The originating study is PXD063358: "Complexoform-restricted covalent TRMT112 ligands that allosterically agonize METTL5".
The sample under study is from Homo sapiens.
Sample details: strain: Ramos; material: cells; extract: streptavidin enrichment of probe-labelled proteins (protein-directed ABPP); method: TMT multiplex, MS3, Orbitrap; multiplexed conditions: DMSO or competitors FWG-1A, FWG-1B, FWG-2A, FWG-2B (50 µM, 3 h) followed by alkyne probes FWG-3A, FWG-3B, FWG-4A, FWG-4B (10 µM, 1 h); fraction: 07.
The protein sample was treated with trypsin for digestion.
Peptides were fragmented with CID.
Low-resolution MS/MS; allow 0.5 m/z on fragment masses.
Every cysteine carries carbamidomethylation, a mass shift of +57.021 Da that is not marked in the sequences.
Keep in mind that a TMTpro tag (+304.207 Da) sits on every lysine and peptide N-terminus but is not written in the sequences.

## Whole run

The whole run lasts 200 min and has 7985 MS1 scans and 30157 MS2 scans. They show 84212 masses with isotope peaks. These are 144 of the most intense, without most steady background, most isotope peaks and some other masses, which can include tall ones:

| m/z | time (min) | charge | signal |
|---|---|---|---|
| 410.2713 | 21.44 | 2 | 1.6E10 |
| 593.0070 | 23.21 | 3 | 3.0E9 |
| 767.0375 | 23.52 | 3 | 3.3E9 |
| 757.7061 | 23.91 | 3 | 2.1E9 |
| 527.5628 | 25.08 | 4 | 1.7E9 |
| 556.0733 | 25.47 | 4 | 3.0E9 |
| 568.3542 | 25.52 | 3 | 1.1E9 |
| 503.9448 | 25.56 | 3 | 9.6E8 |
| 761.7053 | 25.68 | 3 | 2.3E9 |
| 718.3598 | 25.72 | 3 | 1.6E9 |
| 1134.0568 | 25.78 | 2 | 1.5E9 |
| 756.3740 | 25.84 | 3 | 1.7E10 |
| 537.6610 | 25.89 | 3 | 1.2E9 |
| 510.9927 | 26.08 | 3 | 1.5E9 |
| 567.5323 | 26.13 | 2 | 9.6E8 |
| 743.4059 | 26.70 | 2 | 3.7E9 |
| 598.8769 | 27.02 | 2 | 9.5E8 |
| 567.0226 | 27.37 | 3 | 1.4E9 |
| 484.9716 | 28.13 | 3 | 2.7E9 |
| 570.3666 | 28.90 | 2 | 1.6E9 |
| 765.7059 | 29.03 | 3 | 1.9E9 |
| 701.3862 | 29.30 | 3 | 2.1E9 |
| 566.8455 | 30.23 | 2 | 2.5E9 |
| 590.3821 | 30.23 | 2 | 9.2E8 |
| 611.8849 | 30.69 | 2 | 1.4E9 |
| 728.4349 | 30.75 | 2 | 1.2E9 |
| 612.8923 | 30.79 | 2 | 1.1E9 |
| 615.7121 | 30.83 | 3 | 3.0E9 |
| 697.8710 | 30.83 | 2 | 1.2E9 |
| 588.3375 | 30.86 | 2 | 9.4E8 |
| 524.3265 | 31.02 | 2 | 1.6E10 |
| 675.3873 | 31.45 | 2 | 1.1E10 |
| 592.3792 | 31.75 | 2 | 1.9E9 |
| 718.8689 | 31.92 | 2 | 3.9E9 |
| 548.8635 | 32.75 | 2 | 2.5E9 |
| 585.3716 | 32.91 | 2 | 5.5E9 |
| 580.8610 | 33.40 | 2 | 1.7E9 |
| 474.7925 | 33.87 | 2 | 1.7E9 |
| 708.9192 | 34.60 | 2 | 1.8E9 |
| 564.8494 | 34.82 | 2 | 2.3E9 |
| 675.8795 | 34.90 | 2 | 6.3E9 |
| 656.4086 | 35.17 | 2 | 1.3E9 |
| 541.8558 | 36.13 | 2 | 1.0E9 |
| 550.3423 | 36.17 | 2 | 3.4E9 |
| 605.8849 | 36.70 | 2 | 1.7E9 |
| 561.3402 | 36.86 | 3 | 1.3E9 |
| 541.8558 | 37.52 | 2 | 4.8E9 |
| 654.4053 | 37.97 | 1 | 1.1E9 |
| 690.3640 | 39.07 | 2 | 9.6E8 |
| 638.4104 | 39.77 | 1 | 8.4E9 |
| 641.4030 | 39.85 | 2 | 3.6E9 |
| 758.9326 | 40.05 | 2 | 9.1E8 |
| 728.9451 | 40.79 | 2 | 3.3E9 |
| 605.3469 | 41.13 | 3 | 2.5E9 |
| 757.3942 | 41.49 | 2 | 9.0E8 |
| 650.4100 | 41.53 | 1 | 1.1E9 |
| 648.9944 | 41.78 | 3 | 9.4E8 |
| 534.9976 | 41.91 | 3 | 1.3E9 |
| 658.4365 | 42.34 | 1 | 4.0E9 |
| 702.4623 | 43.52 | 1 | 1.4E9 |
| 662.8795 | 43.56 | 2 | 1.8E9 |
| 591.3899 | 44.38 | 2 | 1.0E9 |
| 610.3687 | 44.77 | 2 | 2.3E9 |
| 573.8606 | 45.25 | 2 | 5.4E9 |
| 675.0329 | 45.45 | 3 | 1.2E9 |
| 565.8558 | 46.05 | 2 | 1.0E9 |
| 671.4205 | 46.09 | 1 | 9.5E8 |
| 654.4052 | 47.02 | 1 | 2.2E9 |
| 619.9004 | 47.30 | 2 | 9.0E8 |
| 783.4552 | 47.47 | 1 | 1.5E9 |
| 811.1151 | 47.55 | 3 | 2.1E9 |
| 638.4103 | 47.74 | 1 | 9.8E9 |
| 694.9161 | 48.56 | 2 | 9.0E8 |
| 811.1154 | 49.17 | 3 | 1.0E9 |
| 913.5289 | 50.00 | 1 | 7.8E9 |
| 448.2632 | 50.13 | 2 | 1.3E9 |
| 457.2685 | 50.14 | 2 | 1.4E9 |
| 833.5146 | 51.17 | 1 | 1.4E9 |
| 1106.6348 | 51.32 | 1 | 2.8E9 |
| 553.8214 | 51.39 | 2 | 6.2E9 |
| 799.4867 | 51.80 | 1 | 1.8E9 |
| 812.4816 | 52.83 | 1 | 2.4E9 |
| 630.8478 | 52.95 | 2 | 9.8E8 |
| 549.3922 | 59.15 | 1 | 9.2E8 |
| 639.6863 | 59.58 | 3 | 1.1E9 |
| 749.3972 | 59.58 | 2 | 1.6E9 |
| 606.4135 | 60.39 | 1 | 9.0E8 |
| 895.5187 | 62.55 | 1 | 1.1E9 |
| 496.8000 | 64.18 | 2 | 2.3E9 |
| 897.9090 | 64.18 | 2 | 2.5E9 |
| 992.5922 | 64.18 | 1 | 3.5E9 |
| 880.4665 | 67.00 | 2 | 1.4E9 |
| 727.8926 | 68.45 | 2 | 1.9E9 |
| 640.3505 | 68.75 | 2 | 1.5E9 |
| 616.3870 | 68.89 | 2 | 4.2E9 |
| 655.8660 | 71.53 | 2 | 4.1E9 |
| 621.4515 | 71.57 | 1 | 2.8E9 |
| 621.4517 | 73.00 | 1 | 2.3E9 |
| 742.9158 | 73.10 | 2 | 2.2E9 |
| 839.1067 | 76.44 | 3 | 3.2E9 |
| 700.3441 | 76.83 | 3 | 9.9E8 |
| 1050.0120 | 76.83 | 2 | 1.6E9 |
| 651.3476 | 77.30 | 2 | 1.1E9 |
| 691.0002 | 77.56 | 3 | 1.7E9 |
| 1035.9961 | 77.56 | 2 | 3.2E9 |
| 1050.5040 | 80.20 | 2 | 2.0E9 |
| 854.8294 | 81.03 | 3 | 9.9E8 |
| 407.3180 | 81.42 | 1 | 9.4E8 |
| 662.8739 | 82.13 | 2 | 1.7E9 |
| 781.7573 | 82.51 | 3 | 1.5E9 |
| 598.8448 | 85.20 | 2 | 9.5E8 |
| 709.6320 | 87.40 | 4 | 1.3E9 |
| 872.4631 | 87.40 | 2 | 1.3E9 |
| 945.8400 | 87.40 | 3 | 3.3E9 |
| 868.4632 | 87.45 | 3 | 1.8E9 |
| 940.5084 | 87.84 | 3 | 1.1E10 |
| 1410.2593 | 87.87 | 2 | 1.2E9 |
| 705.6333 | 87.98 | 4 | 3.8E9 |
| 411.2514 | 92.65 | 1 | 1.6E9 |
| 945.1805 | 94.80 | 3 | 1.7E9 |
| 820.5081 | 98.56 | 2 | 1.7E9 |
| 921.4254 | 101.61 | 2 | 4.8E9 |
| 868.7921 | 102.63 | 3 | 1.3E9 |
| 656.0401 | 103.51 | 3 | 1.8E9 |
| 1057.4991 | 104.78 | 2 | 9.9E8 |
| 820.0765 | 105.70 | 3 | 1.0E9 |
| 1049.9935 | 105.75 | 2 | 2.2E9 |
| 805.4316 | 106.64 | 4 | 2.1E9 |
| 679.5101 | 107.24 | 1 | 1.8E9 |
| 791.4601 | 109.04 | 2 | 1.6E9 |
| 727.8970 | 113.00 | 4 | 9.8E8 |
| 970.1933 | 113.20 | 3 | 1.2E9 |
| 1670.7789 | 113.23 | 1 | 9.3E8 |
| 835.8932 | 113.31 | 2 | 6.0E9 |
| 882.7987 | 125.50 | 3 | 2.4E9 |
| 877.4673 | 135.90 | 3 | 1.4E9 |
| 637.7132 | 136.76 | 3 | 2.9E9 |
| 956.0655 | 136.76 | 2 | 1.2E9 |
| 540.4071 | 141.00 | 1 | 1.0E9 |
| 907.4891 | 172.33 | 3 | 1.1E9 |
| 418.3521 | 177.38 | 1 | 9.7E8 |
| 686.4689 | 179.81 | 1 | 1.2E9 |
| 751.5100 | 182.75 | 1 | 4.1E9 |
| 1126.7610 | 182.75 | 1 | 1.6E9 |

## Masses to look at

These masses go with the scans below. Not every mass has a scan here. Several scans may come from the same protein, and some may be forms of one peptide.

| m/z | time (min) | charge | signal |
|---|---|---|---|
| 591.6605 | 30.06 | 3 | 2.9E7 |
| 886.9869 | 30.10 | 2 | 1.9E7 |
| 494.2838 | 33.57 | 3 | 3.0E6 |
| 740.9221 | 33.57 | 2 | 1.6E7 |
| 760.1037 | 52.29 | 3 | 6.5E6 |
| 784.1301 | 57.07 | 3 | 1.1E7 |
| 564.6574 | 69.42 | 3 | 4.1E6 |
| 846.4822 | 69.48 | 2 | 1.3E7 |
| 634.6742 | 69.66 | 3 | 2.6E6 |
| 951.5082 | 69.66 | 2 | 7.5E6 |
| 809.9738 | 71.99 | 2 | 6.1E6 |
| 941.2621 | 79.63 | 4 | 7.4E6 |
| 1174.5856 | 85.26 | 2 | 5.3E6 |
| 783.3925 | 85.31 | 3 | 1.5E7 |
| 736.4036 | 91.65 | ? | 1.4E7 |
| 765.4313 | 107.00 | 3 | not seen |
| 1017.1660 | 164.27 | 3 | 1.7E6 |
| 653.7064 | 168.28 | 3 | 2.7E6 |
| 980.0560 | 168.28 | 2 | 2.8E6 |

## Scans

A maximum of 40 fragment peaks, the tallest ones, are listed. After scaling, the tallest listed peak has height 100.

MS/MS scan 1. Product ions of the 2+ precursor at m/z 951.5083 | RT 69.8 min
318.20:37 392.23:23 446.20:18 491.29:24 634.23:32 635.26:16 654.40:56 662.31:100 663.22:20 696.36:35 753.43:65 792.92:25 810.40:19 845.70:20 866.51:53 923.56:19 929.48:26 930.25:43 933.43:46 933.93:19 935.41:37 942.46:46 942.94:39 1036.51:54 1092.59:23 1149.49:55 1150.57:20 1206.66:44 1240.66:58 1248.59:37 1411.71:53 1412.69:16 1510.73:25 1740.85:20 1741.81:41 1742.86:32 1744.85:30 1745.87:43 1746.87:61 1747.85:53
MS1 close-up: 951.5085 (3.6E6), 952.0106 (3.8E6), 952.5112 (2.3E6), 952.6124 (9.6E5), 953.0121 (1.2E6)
Ions assigned:
- y4, 446.20
- y6, 662.31
- y9, 935.41
- y10, 1036.51
- y11, 1149.49
- y12, 1248.59
- y13, 1411.71
- y14, 1510.73
- b1, 392.23
- b2, 491.29
- b3, 654.40
- b4, 753.43
- b5, 866.51
- b9, 1240.66
- p-H2O²⁺, 942.46
- y6+i, 663.22
- y11+i, 1150.57
- y13+i, 1412.69
Candidates, best first:
1) SVYVLTGTDSETLGR, 99%

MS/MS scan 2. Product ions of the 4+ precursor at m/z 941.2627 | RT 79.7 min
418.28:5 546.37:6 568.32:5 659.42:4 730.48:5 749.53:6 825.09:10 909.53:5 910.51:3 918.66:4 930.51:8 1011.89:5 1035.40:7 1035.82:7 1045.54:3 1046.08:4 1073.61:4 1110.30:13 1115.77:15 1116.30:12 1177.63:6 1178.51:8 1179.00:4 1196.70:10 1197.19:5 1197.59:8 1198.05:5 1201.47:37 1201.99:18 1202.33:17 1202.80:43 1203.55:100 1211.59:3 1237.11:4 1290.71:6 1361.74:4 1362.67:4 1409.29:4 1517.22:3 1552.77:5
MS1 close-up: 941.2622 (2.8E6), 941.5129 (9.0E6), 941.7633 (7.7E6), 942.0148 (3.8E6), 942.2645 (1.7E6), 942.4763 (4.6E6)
Ions assigned:
- y7²⁺, 568.32
- y9, 1361.74
- y16²⁺, 1045.54
- y17³⁺, 749.53
- y19³⁺, 825.09
- y26³⁺, 1035.40
- y28³⁺, 1115.77
- b1, 418.28
- b2, 546.37
- b3, 659.42
- b4, 730.48
- b9, 1177.63
- b10, 1290.71
- b20²⁺, 1201.47
- b28³⁺, 1196.70
- y9+i, 1362.67
Candidates, best first:
1) IQIASESSGIPERPCVLTGTPESIEQAKR, 90%

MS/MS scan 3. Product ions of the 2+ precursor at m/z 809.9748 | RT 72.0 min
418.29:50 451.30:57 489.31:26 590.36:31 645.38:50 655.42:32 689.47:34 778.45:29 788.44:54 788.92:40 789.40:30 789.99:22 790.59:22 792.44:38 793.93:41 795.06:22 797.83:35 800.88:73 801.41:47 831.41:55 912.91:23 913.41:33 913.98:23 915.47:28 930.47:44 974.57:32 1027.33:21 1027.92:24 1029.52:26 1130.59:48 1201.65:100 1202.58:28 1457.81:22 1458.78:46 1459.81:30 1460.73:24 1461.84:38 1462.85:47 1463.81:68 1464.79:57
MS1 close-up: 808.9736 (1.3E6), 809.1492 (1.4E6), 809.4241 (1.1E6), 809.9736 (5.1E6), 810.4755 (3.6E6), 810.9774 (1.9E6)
Ions assigned:
- y6, 645.38
- y8, 831.41
- y9, 930.47
- y10, 1029.52
- y11, 1130.59
- y12, 1201.65
- b1, 418.29
- b2, 489.31
- b3, 590.36
- b4, 689.47
- b5, 788.44
- b7, 974.57
- p-H2O²⁺, 800.88
- y12+i, 1202.58
Candidates, best first:
1) LATVVGENGSVLR, 99%

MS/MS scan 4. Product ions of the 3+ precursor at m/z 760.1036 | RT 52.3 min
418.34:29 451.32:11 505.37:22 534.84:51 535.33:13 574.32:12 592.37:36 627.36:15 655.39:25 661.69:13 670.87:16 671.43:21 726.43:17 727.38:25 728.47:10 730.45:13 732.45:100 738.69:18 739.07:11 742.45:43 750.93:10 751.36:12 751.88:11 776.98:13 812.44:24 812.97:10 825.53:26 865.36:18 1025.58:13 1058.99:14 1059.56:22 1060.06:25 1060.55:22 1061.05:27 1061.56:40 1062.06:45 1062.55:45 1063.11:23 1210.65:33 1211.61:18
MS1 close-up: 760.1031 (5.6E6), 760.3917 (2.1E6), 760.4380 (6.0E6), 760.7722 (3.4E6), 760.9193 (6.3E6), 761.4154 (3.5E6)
Ions assigned:
- y6, 655.39
- y7, 726.43
- y8, 825.53
- y10, 1025.58
- y12, 1210.65
- b4²⁺, 534.84
- b6²⁺, 627.36
- b7²⁺, 670.87
- b8²⁺, 727.38
- b9²⁺, 776.98
- b10²⁺, 812.44
- y12+i, 1211.61
Candidates, best first:
1) SKEDGQSIVAVVNPAR, 90%

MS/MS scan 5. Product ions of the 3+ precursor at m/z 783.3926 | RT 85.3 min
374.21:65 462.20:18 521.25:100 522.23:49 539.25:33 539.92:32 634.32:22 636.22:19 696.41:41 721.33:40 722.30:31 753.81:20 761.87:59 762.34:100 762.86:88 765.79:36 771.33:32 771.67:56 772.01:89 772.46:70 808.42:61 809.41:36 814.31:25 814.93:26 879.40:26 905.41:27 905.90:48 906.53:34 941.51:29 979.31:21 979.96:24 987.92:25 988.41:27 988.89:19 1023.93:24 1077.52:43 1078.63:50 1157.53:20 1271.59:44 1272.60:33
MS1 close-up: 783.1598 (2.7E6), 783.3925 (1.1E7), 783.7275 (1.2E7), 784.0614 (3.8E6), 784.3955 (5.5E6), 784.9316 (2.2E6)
Ions assigned:
- y3, 374.21
- y4, 521.25
- y5, 634.32
- y6, 721.33
- y7, 808.42
- y8, 879.40
- y10, 1077.52
- y10²⁺, 539.25
- b3, 696.41
- b6, 941.51
- b8, 1157.53
- b9, 1271.59
- b9²⁺, 636.22
- b12²⁺, 771.33
- b13²⁺, 814.31
- b16²⁺, 988.41
- b17²⁺, 1023.93
- b12-H2O²⁺, 761.87
- b15-H2O²⁺, 905.41
- b18-H2O²⁺, 1078.63
- y7+i, 809.41
- b9+i, 1272.60
Candidates, best first:
1) DYLSSATDNPTASSLFAQR, 99%

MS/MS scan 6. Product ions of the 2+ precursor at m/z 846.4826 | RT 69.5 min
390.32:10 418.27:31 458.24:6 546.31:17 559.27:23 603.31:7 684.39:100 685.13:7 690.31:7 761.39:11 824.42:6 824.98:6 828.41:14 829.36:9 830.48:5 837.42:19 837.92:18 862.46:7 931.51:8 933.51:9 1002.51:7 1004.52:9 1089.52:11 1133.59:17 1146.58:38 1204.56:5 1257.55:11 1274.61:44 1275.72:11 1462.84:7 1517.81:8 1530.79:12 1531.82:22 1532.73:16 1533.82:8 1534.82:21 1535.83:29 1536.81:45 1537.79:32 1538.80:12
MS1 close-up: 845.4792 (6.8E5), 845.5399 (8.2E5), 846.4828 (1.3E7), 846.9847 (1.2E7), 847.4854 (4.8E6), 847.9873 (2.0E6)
Ions assigned:
- y5, 559.27
- y9, 931.51
- y10, 1002.51
- y11, 1089.52
- y12, 1146.58
- y13, 1274.61
- b1, 418.27
- b2, 546.31
- b3, 603.31
- b4, 690.31
- b5, 761.39
- b6, 862.46
- b7, 933.51
- b8, 1004.52
- b9, 1133.59
- b10, 1204.56
- b13, 1517.81
- y13-NH3, 1257.55
- a1, 390.32
- p-H2O²⁺, 837.42
- y13+i, 1275.72
Candidates, best first:
1) LQGSATAAEASLLR, 99%

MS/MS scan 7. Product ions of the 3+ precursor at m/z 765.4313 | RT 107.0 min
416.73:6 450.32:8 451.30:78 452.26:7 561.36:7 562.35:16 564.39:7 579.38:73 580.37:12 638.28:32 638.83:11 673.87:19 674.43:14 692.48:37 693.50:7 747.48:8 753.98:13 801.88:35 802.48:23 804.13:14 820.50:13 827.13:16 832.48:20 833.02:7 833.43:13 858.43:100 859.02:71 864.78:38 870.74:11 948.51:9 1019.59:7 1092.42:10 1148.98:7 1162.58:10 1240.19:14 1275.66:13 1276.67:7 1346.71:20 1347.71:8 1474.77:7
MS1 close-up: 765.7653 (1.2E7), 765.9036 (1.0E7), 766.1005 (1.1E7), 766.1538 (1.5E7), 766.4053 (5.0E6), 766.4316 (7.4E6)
Ions assigned:
- y1, 451.30
- y2, 579.38
- y3, 692.48
- y4, 820.50
- y5, 948.51
- y6, 1019.59
- b5, 832.48
- b5²⁺, 416.73
- b8, 1162.58
- b9, 1275.66
- b9²⁺, 638.28
- b10, 1346.71
- b10²⁺, 673.87
- b11, 1474.77
- b12²⁺, 801.88
- b13²⁺, 858.43
- y2-H2O, 561.36
- y2-NH3, 562.35
- y1+i, 452.26
- y2+i, 580.37
- y3+i, 693.50
- b9+i, 1276.67
- b10+i, 1347.71
Candidates, best first:
1) LAEDVSDQLAQQLQK, 99%

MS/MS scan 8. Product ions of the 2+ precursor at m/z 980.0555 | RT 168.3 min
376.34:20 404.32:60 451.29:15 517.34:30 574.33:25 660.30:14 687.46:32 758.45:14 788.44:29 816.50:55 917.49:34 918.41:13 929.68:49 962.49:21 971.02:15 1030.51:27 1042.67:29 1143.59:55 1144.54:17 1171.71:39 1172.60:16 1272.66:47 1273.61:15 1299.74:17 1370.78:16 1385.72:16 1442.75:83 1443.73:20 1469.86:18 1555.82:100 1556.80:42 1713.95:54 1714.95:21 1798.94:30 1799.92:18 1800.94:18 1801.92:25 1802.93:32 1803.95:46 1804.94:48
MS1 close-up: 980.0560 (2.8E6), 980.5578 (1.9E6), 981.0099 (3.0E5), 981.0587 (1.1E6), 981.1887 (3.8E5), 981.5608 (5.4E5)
Ions assigned:
- y6, 660.30
- y7, 788.44
- y8, 917.49
- y9, 1030.51
- y10, 1143.59
- y11, 1272.66
- y12, 1385.72
- y13, 1442.75
- y14, 1555.82
- b1, 404.32
- b2, 517.34
- b3, 574.33
- b4, 687.46
- b5, 816.50
- b6, 929.68
- b7, 1042.67
- b8, 1171.71
- b9, 1299.74
- b10, 1370.78
- b11, 1469.86
- b13, 1713.95
- a1, 376.34
- p-H2O²⁺, 971.02
- y8+i, 918.41
- y10+i, 1144.54
- b8+i, 1172.60
- y11+i, 1273.61
- y13+i, 1443.73
- y14+i, 1556.80
- b13+i, 1714.95
Candidates, best first:
1) VLGIELLEQAVEDAR, 99%

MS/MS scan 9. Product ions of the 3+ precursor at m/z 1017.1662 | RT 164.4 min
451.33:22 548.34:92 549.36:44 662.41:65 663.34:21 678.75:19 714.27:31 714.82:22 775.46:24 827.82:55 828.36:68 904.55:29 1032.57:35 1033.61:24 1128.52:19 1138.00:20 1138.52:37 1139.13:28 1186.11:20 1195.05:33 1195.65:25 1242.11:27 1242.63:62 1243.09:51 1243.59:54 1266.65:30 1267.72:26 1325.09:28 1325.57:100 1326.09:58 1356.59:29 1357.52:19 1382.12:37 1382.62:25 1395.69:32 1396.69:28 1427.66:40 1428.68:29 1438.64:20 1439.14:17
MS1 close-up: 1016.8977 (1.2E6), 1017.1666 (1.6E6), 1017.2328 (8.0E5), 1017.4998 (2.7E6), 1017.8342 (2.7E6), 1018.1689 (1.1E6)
Ions assigned:
- y4, 548.34
- y5, 662.41
- y6, 775.46
- y7, 904.55
- y8, 1032.57
- y10, 1266.65
- y11, 1395.69
- b7, 1128.52
- b9, 1356.59
- b9²⁺, 678.75
- b10, 1427.66
- b12²⁺, 828.36
- b17²⁺, 1138.00
- b18²⁺, 1195.05
- b20²⁺, 1325.57
- b21²⁺, 1382.12
- b22²⁺, 1438.64
- b19-H2O²⁺, 1242.63
- y4+i, 549.36
- y5+i, 663.34
- y8+i, 1033.61
- y10+i, 1267.72
- b9+i, 1357.52
- y11+i, 1396.69
- b10+i, 1428.68
Candidates, best first:
1) FCDSQDADLAQVESFQELNFLLR, 99%

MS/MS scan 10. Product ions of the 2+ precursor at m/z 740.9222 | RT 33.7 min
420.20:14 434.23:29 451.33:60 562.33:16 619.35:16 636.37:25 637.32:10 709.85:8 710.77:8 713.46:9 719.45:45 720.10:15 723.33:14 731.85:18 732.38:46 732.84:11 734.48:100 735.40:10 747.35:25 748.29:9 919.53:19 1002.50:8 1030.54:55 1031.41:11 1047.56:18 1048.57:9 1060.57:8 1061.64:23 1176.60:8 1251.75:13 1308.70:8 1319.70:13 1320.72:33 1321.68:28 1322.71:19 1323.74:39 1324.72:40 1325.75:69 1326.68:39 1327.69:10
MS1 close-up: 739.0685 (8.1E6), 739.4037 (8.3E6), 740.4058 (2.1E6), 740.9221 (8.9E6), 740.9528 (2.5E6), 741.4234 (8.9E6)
Ions assigned:
- y1, 451.33
- y3, 734.48
- y5, 919.53
- y6, 1047.56
- b1, 434.23
- b2, 562.33
- b3, 619.35
- b4, 747.35
- b6, 1030.54
- a6, 1002.50
- p-H2O²⁺, 732.38
- y3+i, 735.40
- b4+i, 748.29
- b6+i, 1031.41
- y6+i, 1048.57
Candidates, best first:
1) EQGQPWK, 99%

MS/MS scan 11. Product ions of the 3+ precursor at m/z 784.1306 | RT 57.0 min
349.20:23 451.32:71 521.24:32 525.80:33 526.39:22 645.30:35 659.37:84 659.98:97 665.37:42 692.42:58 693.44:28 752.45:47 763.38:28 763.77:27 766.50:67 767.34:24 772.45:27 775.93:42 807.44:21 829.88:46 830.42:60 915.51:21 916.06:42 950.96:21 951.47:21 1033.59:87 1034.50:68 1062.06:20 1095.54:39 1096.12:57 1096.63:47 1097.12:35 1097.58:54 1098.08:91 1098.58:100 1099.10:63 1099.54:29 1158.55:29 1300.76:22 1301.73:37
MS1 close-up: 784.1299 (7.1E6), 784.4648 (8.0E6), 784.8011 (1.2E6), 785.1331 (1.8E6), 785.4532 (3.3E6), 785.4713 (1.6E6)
Ions assigned:
- y1, 451.32
- y3, 692.42
- y4, 807.44
- y6, 1033.59
- y9, 1300.76
- y11²⁺, 915.51
- b2, 521.24
- b4²⁺, 525.80
- b7²⁺, 659.37
- b9²⁺, 772.45
- b10²⁺, 830.42
- b12²⁺, 950.96
- b9-H2O²⁺, 763.38
- y3+i, 693.44
- y6+i, 1034.50
Candidates, best first:
1) SEPKPGLPEDLQK, 99%

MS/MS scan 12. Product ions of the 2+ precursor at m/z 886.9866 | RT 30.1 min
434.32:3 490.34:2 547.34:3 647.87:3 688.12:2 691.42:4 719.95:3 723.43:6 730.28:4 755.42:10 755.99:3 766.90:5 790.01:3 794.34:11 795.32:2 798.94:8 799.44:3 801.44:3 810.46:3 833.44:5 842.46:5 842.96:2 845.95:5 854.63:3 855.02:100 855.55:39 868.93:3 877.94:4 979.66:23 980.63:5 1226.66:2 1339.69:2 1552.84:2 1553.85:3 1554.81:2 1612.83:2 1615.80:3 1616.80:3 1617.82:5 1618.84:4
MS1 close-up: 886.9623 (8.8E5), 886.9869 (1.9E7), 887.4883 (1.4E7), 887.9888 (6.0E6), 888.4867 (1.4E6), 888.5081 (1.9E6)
Ions assigned:
- y9, 794.34
- y10, 1226.66
- y11, 1339.69
- b1, 434.32
- b2, 547.34
- b3, 979.66
- b9²⁺, 755.42
- b10²⁺, 798.94
- p-H2O²⁺, 877.94
- y9+i, 795.32
- b3+i, 980.63
Candidates, best first:
1) ELKPM[Oxidation]ASGASSA, 99%

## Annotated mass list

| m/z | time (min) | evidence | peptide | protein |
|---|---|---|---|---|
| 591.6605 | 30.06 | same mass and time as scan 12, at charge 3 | ELKPM[Oxidation]ASGASSA | SLC44A1 |
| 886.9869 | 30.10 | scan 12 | ELKPM[Oxidation]ASGASSA | SLC44A1 |
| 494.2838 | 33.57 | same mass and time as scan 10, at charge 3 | EQGQPWK | CLEC2D |
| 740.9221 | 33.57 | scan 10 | EQGQPWK | CLEC2D |
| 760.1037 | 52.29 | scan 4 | SKEDGQSIVAVVNPAR | TRMT2B |
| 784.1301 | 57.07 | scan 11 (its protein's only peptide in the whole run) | SEPKPGLPEDLQK | CMSS1 (rests on one peptide) |
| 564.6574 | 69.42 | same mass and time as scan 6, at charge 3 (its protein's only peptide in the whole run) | LQGSATAAEASLLR | LIME1 (rests on one peptide) |
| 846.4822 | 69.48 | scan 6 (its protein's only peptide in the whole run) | LQGSATAAEASLLR | LIME1 (rests on one peptide) |
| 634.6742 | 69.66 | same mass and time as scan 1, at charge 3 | SVYVLTGTDSETLGR | WDFY4 |
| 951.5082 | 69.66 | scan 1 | SVYVLTGTDSETLGR | WDFY4 |
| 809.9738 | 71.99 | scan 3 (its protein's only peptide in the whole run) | LATVVGENGSVLR | INCENP (rests on one peptide) |
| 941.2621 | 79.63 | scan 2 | IQIASESSGIPERPCVLTGTPESIEQAKR | FUBP3 |
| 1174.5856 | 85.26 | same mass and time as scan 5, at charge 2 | DYLSSATDNPTASSLFAQR | MYO1G |
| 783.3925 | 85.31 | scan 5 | DYLSSATDNPTASSLFAQR | MYO1G |
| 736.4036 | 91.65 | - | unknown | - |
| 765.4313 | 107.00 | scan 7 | LAEDVSDQLAQQLQK | WDFY4 |
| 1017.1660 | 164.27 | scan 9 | FCDSQDADLAQVESFQELNFLLR | CLEC2D |
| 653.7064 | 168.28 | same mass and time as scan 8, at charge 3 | VLGIELLEQAVEDAR | TRMT2B |
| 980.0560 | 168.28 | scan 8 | VLGIELLEQAVEDAR | TRMT2B |

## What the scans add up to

- Scans 1 and 7: 2 peptides of WD repeat- and FYVE domain-containing protein 4 (WDFY4, Q6ZS81). These scans cover residues 95-109 and 143-157 of its 3184 residues.
- Scans 4 and 8: 2 peptides of tRNA (uracil-5-)-methyltransferase homolog B (TRMT2B, Q96GJ1). These scans cover residues 369-383 and 411-426 of its 504 residues.
- Scans 9 and 10: 2 peptides of C-type lectin domain family 2 member D (CLEC2D, Q9UHP7). These scans cover residues 102-124 and 138-144 of its 191 residues.